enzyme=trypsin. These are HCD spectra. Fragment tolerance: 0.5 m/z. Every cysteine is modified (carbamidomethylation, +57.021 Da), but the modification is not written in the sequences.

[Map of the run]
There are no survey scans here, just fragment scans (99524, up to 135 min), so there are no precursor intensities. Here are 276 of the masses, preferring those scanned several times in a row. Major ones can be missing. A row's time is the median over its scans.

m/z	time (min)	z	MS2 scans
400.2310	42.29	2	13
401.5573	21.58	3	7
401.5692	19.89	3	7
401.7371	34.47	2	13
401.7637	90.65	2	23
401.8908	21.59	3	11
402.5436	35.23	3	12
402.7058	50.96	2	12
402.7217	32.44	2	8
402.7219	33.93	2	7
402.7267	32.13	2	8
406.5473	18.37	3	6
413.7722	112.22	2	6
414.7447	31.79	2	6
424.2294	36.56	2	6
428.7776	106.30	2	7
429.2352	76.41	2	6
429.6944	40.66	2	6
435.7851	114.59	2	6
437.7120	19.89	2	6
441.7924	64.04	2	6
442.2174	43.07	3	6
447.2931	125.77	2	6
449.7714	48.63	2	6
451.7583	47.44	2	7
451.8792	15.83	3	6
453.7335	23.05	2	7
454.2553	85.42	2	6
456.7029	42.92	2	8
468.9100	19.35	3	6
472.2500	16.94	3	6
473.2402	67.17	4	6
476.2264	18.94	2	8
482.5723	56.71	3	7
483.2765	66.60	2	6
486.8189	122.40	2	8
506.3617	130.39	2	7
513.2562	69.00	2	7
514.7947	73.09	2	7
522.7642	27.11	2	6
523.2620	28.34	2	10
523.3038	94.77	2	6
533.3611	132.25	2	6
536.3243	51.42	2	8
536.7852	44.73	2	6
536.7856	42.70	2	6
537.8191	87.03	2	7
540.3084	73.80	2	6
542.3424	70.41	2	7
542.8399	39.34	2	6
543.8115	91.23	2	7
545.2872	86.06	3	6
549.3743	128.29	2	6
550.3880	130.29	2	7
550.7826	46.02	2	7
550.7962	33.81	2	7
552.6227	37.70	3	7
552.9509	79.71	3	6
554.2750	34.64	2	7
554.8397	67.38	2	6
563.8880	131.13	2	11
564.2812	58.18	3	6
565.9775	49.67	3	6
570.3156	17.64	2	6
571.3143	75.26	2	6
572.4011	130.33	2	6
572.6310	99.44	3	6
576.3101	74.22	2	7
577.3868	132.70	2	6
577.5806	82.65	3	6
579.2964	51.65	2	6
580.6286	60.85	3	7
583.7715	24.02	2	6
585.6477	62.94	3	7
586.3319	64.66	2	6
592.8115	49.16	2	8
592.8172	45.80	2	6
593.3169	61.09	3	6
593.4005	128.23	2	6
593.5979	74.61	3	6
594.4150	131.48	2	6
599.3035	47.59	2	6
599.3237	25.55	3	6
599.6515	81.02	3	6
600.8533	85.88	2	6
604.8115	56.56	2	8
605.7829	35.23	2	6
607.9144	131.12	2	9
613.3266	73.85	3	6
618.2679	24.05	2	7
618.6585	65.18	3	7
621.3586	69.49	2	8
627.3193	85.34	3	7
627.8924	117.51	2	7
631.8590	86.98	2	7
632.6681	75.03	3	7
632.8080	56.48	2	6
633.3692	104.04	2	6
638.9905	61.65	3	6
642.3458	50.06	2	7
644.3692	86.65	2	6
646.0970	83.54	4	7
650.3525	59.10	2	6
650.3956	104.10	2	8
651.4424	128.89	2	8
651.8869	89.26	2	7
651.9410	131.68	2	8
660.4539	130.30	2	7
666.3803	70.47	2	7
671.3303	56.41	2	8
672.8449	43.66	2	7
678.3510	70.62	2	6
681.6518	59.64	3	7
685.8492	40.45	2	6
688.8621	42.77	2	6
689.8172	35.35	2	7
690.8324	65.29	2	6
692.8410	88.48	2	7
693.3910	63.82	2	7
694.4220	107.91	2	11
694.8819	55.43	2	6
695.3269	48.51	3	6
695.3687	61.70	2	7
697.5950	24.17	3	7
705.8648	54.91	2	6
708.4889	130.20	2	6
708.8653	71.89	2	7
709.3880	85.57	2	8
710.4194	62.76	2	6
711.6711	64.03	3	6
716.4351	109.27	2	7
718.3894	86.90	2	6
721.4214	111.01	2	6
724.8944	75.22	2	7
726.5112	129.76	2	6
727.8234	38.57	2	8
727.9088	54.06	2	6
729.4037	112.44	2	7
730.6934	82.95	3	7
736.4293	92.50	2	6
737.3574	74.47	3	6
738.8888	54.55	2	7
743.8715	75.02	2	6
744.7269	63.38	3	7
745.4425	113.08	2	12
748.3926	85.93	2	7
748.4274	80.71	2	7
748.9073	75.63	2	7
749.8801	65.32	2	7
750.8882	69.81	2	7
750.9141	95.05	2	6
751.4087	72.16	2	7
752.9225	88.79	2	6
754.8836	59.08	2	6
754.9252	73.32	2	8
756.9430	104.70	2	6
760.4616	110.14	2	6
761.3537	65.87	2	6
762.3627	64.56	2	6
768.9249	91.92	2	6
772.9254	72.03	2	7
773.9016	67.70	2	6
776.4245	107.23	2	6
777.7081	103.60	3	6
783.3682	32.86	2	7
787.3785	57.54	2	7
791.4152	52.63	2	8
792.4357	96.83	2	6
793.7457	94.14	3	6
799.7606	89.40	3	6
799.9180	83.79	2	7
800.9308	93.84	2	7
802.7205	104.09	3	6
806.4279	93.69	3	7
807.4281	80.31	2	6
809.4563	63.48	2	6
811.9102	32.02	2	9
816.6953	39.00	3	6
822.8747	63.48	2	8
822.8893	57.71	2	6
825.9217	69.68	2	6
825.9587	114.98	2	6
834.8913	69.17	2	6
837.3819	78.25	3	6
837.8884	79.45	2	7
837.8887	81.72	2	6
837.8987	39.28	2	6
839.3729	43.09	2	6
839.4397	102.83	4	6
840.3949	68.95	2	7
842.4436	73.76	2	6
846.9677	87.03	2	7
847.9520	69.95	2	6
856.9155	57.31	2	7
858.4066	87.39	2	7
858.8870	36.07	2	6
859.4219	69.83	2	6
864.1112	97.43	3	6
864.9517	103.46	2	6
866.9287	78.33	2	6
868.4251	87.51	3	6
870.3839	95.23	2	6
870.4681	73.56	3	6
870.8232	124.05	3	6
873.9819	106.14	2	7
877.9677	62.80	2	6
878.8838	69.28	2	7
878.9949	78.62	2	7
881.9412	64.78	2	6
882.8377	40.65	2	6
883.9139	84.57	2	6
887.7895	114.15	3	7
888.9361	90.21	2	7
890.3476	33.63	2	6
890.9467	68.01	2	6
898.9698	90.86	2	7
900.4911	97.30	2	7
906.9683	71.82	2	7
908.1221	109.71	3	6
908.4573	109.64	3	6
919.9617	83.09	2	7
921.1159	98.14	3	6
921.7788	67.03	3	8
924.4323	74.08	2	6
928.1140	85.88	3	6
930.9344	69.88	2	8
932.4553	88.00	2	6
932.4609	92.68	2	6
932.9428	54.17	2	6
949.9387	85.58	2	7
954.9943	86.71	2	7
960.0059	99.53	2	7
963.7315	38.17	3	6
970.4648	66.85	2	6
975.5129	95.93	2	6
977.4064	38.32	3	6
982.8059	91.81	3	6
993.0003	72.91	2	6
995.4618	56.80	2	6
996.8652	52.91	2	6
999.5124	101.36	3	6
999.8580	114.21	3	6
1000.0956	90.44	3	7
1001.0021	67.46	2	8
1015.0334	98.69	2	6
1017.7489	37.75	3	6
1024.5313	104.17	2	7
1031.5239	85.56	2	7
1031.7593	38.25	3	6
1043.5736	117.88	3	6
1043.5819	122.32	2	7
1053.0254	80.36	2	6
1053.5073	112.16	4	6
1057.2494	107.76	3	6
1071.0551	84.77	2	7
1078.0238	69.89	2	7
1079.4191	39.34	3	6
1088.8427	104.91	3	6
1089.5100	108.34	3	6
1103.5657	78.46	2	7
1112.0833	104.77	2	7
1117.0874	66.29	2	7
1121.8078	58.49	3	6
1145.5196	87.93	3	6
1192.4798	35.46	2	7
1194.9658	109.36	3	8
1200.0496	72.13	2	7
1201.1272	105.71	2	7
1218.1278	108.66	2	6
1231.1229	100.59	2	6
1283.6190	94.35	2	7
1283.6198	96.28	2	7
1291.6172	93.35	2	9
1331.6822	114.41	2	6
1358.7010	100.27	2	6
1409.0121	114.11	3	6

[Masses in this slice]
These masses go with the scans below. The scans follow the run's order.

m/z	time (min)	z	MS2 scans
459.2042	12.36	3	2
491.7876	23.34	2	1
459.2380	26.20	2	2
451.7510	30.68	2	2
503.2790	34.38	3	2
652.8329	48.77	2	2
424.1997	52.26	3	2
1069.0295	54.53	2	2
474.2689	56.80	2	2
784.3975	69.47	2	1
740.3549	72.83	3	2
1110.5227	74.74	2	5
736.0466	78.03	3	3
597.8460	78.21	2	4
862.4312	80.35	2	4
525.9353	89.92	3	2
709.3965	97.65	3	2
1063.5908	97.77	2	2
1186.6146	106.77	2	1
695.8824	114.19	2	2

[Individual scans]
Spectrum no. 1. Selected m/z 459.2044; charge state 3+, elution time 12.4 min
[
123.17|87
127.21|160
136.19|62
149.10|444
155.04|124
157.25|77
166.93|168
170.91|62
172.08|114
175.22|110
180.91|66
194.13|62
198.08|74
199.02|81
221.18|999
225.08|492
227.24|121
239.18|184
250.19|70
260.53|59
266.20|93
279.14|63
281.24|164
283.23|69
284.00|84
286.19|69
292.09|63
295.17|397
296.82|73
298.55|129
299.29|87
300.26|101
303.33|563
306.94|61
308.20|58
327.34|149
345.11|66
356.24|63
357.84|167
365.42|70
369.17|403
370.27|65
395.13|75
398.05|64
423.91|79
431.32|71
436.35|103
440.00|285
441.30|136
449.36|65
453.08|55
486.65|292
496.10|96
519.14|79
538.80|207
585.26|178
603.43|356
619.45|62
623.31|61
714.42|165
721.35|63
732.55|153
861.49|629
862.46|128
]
Peak annotations: y1 (175.22), y2 (303.33), y4 (603.43), y5 (732.55), y6 (861.49), y6^2+ (431.32), y8^2+ (538.80), b2 (172.08), b3 (300.26), y1-18 (157.25), y5-18 (714.42), y5-18^2+ (357.84), b3-17 (283.23), b4-18 (369.17), immonium Y (136.19), y6 M+1 (862.46)
Peptide call: GNQSQEEYHQR (confident, 99%)

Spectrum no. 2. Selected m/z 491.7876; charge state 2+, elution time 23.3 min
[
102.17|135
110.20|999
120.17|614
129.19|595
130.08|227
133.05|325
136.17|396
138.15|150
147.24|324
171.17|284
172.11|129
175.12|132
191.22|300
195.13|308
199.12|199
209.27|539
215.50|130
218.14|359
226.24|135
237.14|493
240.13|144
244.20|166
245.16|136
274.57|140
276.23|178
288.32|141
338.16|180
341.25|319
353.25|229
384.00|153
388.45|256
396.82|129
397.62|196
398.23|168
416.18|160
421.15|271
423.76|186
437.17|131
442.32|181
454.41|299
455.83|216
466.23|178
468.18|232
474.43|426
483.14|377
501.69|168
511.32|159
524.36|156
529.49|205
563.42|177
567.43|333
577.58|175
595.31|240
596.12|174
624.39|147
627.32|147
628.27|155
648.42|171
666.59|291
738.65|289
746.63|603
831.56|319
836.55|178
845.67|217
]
Peak annotations: y1 (147.24), y2 (218.14), y4 (388.45), y8 (746.63), y9 (845.67), b2 (237.14), b3 (338.16), b6 (595.31), b7 (666.59), b9 (836.55), y1-18 (129.19), b7-18 (648.42), a2 (209.27), prec-18^2+ (483.14)
Peptide call: HVTSGLAVAK (confident, 99%)

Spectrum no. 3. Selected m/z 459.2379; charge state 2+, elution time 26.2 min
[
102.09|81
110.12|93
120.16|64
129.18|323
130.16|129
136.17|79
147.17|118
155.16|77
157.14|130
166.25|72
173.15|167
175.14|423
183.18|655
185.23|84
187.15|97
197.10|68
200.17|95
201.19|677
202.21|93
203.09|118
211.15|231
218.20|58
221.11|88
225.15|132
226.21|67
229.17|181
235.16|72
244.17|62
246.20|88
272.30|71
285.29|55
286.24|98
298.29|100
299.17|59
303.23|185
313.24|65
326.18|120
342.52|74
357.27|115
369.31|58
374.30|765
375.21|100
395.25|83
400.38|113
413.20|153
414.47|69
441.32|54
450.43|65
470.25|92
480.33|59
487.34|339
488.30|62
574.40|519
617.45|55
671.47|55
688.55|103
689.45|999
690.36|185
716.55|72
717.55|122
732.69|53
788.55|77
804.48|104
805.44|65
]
Peak annotations: y1 (175.14), y2 (303.23), y3 (374.30), y4 (487.34), y4^2+ (244.17), y5 (574.40), y6 (689.45), y7 (788.55), b2 (229.17), y1-18 (157.14), y2-18 (285.29), y2-17 (286.24), y3-17 (357.27), y6-18 (671.47), b2-18 (211.15), b3-18 (326.18), b4-18 (413.20), a1 (102.09), a2 (201.19), prec-18^2+ (450.43), y3 M+1 (375.21), y4 M+1 (488.30), y6 M+1 (690.36)
Peptide call: EVDSLAQR (confident, 99%)

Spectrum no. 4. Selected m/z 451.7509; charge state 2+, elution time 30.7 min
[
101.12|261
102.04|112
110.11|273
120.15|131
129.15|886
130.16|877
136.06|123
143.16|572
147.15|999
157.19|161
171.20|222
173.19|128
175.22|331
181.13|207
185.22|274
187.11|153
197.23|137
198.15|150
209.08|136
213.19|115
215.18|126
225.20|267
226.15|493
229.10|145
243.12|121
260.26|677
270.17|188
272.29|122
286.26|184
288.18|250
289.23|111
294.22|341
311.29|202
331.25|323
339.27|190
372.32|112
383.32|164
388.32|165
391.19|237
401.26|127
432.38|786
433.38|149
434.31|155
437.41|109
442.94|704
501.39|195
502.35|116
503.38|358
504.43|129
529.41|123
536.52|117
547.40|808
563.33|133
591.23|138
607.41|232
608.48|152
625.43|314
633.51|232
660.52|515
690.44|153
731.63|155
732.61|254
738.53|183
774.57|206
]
Peak annotations: y1 (147.15), y2 (260.26), y3 (331.25), y4 (432.38), y5 (547.40), y6 (660.52), y7 (774.57), b2 (243.12), y1-18 (129.15), y5-18 (529.41), b2-18 (225.20), b2-17 (226.15), b3-17 (339.27), b7-18 (738.53), a1 (101.12), a2 (215.18), prec-18^2+ (442.94), y4 M+1 (433.38)
Peptide call: QNLDTAIK (confident, 99%)

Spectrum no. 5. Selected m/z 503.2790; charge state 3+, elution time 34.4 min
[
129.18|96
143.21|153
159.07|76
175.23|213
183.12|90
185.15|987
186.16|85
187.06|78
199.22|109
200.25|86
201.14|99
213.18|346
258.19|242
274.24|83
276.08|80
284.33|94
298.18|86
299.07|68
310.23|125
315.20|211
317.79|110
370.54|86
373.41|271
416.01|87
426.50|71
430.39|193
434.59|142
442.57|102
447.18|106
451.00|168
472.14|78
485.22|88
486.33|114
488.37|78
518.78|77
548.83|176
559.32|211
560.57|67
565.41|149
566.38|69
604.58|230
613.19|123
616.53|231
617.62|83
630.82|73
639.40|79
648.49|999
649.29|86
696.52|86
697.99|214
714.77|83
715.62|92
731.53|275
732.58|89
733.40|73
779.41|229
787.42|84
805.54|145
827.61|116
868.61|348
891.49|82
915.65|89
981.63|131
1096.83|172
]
Peak annotations: y1 (175.23), y2 (274.24), y3 (373.41), y4 (488.37), y5 (616.53), y6 (731.53), y7 (868.61), y8 (981.63), y9 (1096.83), y9^2+ (548.83), y10^2+ (613.19), y11^2+ (648.49), y12^2+ (697.99), b2 (213.18), b3 (284.33), b8^2+ (447.18), y11-18^2+ (639.40), a2 (185.15), y5 M+1 (617.62), y6 M+1 (732.58)
Peptide call: LVAQDIHDKDVVR (confident, 99%)

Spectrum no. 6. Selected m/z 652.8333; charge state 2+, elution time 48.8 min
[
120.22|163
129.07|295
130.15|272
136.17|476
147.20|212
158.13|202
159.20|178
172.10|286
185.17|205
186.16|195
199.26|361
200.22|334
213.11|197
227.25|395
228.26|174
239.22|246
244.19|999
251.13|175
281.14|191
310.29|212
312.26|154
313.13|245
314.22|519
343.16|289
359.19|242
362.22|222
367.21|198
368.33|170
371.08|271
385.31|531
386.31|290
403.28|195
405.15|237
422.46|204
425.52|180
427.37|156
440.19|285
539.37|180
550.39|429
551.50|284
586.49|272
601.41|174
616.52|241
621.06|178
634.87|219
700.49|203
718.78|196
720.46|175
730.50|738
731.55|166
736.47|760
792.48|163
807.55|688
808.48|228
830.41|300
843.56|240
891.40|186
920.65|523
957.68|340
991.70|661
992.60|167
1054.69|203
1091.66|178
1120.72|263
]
Peak annotations: y1 (147.20), y3 (403.28), y4 (550.39), y6 (736.47), y7 (807.55), y8 (920.65), y9 (991.70), b2 (186.16), b3 (314.22), b4 (385.31), b4-18 (367.21), a2 (158.13), immonium F (120.22), y7 M+1 (808.48), y9 M+1 (992.60)
Peptide call: NAQALAGEFQQK (confident, 99%)

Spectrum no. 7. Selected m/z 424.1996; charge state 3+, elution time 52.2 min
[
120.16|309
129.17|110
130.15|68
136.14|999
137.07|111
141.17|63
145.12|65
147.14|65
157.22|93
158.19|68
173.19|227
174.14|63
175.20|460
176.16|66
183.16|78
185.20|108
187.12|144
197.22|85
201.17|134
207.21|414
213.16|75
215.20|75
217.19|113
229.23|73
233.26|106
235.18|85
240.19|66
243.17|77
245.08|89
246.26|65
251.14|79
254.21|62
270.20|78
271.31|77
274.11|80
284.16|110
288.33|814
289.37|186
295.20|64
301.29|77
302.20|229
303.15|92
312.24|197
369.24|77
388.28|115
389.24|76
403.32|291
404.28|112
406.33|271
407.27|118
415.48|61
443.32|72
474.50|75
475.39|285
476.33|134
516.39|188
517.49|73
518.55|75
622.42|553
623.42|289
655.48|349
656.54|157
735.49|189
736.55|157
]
Peak annotations: y1 (175.20), y2 (312.24), y3 (475.39), y4 (622.42), y5 (735.49), b2 (235.18), y2-17 (295.20), b2-18 (217.19), a2 (207.21), immonium F (120.16), immonium Y (136.14), y4 M+1 (623.42)
Peptide call: AYDGEIFYHR (confident, 99%)

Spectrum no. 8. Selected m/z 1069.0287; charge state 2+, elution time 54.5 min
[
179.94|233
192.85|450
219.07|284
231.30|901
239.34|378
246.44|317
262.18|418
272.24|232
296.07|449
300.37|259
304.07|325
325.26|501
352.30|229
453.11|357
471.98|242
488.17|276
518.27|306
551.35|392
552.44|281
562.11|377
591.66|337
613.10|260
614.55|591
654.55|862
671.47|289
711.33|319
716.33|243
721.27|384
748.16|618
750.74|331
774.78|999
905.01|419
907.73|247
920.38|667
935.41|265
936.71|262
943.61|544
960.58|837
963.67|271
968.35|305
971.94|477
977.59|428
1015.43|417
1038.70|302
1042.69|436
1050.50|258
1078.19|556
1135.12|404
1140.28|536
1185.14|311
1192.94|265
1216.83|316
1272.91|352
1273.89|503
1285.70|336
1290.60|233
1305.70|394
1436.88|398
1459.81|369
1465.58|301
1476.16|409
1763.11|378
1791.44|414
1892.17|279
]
Peak annotations: y10 (1042.69), y12^2+ (654.55), y18^2+ (968.35), b5 (488.17), b12 (1305.70), b18 (1892.17), y7-17 (716.33), y12-17 (1290.60)
Peptide call: SNQGTNLDQHPIVSVGDEVK (probable, 90%)

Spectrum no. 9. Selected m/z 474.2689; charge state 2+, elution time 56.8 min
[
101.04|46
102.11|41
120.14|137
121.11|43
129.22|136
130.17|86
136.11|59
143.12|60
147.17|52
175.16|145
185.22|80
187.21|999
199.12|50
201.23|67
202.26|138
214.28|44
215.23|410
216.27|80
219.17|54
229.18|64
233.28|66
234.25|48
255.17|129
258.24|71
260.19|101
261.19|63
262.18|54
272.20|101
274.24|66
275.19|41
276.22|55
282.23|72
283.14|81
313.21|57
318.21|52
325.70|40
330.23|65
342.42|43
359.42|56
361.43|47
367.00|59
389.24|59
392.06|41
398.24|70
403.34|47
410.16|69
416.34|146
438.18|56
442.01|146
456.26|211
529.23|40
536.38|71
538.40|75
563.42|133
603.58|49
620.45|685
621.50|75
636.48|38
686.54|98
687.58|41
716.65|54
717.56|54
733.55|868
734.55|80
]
Peak annotations: y1 (175.16), y2 (272.20), y3 (359.42), y4 (416.34), y5 (563.42), y6 (620.45), y7 (733.55), b2 (215.23), y2-17 (255.17), y4-18 (398.24), a2 (187.21), immonium F (120.14), y6 M+1 (621.50), y7 M+1 (734.55)
Peptide call: TIIGFGSPR (confident, 99%)

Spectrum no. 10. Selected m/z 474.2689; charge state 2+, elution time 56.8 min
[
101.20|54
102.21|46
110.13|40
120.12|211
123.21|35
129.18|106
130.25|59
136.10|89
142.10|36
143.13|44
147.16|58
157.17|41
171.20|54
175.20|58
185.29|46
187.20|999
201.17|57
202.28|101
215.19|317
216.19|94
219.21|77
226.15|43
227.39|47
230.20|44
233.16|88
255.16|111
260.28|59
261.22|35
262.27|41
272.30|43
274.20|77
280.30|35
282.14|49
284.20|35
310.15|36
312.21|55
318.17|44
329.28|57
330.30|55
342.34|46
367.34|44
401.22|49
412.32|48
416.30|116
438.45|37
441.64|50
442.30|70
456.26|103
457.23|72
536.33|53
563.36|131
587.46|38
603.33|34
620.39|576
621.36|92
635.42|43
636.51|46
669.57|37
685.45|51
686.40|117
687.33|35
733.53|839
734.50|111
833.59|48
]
The same precursor as scan 9 and at about the same time. Recurring here: scan 9's b2, y1, y2, y4, y5, y6 and y7.
Peak annotations: y1 (175.20), y2 (272.30), y4 (416.30), y5 (563.36), y6 (620.39), y7 (733.53), b2 (215.19), y1-18 (157.17), y2-17 (255.16), y6-17 (603.33), a2 (187.20), immonium F (120.12), y6 M+1 (621.36), y7 M+1 (734.50)
Peptide call: TIIGFGSPR (confident, 99%)

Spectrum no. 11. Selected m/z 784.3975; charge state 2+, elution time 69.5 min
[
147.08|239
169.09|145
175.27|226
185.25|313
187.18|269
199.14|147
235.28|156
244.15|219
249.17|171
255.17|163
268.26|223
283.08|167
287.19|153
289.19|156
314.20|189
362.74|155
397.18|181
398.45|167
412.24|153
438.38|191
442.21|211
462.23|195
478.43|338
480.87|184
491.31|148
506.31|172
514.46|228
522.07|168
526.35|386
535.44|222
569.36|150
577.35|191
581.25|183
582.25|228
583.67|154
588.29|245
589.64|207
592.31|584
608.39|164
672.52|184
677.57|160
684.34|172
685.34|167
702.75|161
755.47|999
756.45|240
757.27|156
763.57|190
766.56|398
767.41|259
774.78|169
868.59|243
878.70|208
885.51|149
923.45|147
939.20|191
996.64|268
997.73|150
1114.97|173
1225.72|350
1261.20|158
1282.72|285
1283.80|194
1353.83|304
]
Peak annotations: y1 (175.27), y4 (478.43), y5 (535.44), y6 (592.31), y7 (755.47), y8 (868.59), y9 (996.64), y11 (1225.72), y12 (1282.72), y13 (1353.83), y13^2+ (677.57), b3-18 (268.26), a2 (187.18), y7 M+1 (756.45), y9 M+1 (997.73), y12 M+1 (1283.80)
Peptide call: ITAGNDQIYGGFGVR (confident, 98%)

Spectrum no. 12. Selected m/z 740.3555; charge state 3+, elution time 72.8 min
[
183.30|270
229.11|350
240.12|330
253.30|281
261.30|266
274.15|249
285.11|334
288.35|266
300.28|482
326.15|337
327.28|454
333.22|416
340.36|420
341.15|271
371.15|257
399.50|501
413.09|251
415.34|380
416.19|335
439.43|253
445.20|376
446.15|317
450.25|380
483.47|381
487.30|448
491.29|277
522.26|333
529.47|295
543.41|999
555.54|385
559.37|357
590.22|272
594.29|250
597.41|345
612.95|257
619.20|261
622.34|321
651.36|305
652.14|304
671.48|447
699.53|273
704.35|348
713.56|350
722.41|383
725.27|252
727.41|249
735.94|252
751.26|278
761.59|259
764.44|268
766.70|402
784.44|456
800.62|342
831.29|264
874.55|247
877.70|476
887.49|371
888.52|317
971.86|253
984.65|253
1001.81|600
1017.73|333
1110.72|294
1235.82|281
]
Peak annotations: y3 (333.22), y5 (543.41), y6 (671.48), y7 (800.62), y9 (1001.81), b5^2+ (253.30), b7 (764.44), b8^2+ (439.43), y9-17 (984.65), y8 or b16^2+ (887.49)
Peptide call: FDGNACVLLNNNSEQPIGTR (probable, 90%)

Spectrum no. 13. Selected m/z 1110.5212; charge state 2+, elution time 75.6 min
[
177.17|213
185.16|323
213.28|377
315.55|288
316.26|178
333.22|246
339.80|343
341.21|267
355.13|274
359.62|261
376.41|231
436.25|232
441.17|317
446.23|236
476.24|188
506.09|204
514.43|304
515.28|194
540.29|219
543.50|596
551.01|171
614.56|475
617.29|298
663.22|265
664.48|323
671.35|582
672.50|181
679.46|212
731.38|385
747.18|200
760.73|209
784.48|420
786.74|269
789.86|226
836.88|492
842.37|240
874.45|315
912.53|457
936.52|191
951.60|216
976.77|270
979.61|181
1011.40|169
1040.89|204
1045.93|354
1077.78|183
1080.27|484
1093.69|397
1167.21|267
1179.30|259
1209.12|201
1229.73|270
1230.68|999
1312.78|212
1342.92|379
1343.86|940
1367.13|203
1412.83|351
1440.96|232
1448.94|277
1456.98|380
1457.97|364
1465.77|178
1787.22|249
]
Peak annotations: y3 (333.22), y4 (446.23), y5 (543.50), y6 (671.35), y11 (1230.68), y12 (1343.86), y13 (1456.98), y16 (1787.22), y18^2+ (979.61), y3-17 (316.26), y6 M+1 (672.50), y13 M+1 (1457.97)
Peptide call: FDGNACVLLNN(+0.98)NSEQPIGTR (unlikely, 25%) / FDGNACVLLN(+0.98)NNSEQPIGTR (unlikely, 25%) / FDGNACVLLNNN(+0.98)SEQPIGTR (unlikely, 20%) / FDGN(+0.98)ACVLLNNNSEQPIGTR (unlikely, 10%)

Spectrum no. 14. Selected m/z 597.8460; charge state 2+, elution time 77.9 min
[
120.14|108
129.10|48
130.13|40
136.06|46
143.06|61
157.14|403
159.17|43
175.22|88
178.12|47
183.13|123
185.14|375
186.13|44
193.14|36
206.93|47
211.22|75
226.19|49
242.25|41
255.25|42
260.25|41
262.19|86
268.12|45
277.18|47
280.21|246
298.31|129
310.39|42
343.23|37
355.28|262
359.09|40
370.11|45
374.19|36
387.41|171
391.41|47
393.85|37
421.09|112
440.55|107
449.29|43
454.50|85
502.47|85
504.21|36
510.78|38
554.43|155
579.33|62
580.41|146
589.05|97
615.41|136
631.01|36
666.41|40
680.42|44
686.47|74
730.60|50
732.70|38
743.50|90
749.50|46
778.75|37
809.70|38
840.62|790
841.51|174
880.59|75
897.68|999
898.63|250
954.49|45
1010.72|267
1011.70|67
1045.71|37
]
Peak annotations: y1 (175.22), y3 (387.41), y4 (502.47), y5 (615.41), y6 (686.47), y7 (743.50), y8 (840.62), y8^2+ (421.09), y9 (897.68), y10 (1010.72), y11^2+ (554.43), b2 (185.14), b3 (298.31), b4 (355.28), b7 (580.41), y9-17 (880.59), y9-18^2+ (440.55), b3-18 (280.21), a2 (157.14), prec-18^2+ (589.05), y8 M+1 (841.51), y9 M+1 (898.63), y10 M+1 (1011.70)
Peptide call: SPLGPGALDLVR (confident, 99%)

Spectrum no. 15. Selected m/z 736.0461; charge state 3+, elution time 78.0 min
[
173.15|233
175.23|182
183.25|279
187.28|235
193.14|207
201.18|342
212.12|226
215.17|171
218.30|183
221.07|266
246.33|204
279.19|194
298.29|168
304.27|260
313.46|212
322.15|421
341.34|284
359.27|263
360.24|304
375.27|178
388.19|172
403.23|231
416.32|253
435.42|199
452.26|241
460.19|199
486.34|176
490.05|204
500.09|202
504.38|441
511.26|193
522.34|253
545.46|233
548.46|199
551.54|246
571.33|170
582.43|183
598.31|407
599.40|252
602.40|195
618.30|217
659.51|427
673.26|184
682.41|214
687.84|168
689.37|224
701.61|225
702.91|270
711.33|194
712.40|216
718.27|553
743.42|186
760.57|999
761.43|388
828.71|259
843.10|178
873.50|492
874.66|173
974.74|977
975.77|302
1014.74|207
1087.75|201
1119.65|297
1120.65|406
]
Peak annotations: y2 (246.33), y3 (359.27), y4 (416.32), y5 (545.46), y6 (659.51), y7 (760.57), y8 (873.50), y9 (974.74), y10 (1087.75), y12^2+ (673.26), y16^2+ (843.10), b2 (221.07), b3 (322.15), b5 (522.34), b11 (1119.65), y3-18 (341.34), y7-17 (743.42), b3-18 (304.27), b4-18 (403.23), b5-18 (504.38), b11-18^2+ (551.54), a2 (193.14), y7 M+1 (761.43), y8 M+1 (874.66), y9 M+1 (975.77)
Peptide call: YGTVTPAGDQELTLTNEGIVK (confident, 99%)

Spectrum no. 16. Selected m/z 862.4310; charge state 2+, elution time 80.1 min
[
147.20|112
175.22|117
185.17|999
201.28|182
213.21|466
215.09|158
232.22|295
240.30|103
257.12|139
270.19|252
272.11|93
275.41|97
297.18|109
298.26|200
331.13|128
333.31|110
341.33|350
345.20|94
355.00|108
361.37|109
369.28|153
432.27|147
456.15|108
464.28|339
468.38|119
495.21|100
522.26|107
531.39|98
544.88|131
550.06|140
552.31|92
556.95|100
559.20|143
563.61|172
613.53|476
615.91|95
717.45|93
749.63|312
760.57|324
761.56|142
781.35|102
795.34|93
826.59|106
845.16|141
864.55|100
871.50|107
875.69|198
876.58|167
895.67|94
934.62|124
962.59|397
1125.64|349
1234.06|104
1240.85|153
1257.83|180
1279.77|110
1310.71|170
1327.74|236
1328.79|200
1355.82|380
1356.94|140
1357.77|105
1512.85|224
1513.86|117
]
Peak annotations: y1 (147.20), y6 (613.53), y7 (760.57), y8 (875.69), y9 (962.59), y10 (1125.64), y10^2+ (563.61), y11 (1240.85), y12 (1355.82), b2 (213.21), b3 (270.19), b4 (369.28), b12 (1279.77), y2-17 (201.28), a2 (185.17), a4 (341.33), y7 M+1 (761.56), y12 M+1 (1356.94)
Peptide call: LVGVDDYSDFPAQVAK (confident, 99%)

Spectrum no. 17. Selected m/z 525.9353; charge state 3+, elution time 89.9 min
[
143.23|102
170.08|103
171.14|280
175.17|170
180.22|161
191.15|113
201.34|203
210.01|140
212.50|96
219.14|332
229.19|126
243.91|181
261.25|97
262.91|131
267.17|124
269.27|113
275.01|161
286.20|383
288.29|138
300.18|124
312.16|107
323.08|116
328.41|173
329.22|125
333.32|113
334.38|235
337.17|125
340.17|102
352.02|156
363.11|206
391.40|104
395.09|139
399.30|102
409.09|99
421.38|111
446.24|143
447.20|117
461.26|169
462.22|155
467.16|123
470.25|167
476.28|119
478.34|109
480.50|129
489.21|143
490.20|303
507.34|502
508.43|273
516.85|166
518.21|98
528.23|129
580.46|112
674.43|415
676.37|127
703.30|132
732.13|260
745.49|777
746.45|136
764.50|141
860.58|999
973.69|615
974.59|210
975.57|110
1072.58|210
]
Peak annotations: y1 (175.17), y2 (312.16), y4 (470.25), y6 (674.43), y7 (745.49), y8 (860.58), y9 (973.69), y10 (1072.58), y13^2+ (703.30), y14^2+ (732.13), b2 (171.14), b3 (286.20), a2 (143.23), a5 (476.28), y7 M+1 (746.45), y9 M+1 (974.59)
Peptide call: LGDAFVLDAFGSAHR (confident, 99%)

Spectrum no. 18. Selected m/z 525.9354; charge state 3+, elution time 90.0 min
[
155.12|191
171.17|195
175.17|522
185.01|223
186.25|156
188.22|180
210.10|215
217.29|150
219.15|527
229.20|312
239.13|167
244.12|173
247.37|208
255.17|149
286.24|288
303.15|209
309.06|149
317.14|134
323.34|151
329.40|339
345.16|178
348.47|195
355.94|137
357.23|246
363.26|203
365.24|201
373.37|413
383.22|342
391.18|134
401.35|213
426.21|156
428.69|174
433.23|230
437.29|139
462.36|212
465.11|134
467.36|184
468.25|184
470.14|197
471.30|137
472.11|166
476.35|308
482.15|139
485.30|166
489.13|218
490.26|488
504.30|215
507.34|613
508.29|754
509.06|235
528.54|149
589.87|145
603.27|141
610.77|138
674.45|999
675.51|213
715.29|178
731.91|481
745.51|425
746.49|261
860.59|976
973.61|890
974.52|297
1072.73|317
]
The same precursor as scan 17 and at about the same time. Shared peaks include that scan's b3, y1, y6, y7, y8, y9, y10 and y14^2+.
Peak annotations: y1 (175.17), y3 (383.22), y6 (674.45), y7 (745.51), y7^2+ (373.37), y8 (860.59), y9 (973.61), y10 (1072.73), y14^2+ (731.91), b2 (171.17), b3 (286.24), b4 (357.23), b5 (504.30), a5 (476.35), y6 M+1 (675.51), y7 M+1 (746.49), y9 M+1 (974.52)
Peptide call: LGDAFVLDAFGSAHR (confident, 99%)

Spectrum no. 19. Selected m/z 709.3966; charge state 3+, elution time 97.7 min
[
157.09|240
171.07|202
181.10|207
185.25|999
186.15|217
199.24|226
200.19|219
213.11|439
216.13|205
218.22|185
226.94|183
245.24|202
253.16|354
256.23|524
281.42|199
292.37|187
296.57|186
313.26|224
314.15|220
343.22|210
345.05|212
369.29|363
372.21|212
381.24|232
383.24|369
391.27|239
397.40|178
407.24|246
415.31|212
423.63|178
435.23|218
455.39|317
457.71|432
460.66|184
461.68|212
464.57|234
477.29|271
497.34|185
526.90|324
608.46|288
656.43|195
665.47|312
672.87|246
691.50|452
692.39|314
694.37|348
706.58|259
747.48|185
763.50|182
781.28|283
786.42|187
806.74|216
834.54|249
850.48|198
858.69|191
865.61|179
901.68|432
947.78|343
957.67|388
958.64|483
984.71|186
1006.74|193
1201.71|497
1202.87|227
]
Peak annotations: y2 (218.22), y5^2+ (281.42), y10 (1201.71), y11^2+ (665.47), y15^2+ (865.61), y17^2+ (957.67), b2 (213.11), b4 (397.40), y3-18 (313.26), a2 (185.25), y10 M+1 (1202.87)
Peptide call: LVLAALESKPEWVETELAK (probable, 90%)

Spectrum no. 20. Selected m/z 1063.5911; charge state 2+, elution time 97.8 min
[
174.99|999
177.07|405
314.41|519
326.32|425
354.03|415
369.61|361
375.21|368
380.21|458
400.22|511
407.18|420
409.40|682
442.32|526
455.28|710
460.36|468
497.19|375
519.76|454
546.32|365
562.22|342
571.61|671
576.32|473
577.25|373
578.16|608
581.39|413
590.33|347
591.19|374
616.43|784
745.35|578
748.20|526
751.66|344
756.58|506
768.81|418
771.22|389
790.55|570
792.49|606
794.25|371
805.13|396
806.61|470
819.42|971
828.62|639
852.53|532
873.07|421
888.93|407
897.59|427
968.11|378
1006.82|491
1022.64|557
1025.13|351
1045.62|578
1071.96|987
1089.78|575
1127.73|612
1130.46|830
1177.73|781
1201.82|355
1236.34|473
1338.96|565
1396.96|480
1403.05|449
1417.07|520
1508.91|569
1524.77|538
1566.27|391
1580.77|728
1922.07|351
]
Peak annotations: y4 (460.36), y10 (1201.82), b3 (326.32), b6 (581.39), b10 (1022.64)
Peptide call: LVLAALESKPEWVETELAK (probable, 90%)

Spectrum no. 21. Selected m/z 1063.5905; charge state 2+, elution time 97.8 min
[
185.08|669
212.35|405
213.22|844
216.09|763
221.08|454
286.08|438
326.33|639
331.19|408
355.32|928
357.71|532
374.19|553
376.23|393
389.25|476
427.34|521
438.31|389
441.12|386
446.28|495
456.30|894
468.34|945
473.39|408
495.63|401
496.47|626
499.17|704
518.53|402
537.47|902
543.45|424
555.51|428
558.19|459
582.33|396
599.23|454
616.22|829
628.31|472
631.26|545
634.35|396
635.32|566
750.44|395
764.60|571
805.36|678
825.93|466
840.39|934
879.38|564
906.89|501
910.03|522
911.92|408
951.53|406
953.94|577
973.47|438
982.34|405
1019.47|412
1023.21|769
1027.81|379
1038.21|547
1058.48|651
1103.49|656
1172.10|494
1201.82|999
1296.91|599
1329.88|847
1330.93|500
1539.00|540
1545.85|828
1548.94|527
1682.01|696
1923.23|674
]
Peak annotations: y3 (331.19), y10 (1201.82), y11 (1329.88), y13 (1545.85), b2 (213.22), b3 (326.33), b5 (468.34), y11 M+1 (1330.93)
Peptide call: LVLAALESKPEWVETELAK (probable, 90%)

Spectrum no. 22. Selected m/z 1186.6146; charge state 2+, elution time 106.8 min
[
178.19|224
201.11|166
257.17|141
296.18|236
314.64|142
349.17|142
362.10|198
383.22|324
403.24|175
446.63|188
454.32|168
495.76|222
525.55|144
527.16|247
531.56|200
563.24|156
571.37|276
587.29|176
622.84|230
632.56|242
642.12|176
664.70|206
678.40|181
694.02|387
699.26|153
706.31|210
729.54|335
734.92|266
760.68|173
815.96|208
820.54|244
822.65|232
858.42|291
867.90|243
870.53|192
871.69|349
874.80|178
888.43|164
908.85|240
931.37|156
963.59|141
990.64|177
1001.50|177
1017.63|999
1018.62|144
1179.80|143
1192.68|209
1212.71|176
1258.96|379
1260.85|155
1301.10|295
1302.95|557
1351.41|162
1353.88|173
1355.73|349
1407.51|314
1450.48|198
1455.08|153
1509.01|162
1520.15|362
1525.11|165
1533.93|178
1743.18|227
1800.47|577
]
Peak annotations: nothing assigned
Peptide call: no confident match

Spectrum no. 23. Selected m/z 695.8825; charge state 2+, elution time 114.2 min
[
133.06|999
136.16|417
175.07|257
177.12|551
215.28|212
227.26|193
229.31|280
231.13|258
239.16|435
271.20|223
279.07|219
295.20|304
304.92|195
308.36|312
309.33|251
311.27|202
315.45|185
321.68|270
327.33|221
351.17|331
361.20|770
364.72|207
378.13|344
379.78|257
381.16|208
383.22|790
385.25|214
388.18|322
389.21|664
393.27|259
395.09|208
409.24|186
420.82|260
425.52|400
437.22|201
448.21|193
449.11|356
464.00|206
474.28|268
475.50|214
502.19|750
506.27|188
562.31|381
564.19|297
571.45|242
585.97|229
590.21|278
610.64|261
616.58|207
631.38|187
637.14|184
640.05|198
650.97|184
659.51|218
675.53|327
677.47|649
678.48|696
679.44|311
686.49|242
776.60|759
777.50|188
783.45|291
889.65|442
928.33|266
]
Peak annotations: y4 (388.18), y6 (562.31), y7 (675.53), y8 (776.60), y9 (889.65), b4 (389.21), b5 (502.19), a5 (474.28), immonium Y (136.16), y8 M+1 (777.50)
Peptide call: (-17.03)-QGGYILTLSSLAGK (confident, 99%)

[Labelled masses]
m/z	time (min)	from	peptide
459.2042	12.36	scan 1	GNQSQEEYHQR
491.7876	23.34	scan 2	HVTSGLAVAK
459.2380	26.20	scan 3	EVDSLAQR
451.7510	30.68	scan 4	QNLDTAIK
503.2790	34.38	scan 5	LVAQDIHDKDVVR
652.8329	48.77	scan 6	NAQALAGEFQQK
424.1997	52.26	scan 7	AYDGEIFYHR
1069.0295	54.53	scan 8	SNQGTNLDQHPIVSVGDEVK
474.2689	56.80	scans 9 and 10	TIIGFGSPR
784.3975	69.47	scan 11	ITAGNDQIYGGFGVR
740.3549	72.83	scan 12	FDGNACVLLNNNSEQPIGTR
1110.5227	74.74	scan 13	FDGNACVLLNN(+0.98)NSEQPIGTR (site uncertain)
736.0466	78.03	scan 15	YGTVTPAGDQELTLTNEGIVK
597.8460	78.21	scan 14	SPLGPGALDLVR
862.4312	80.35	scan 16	LVGVDDYSDFPAQVAK
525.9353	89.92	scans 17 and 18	LGDAFVLDAFGSAHR
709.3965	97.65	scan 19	LVLAALESKPEWVETELAK
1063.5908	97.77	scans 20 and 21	LVLAALESKPEWVETELAK
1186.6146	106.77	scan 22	unknown
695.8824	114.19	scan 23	(-17.03)-QGGYILTLSSLAGK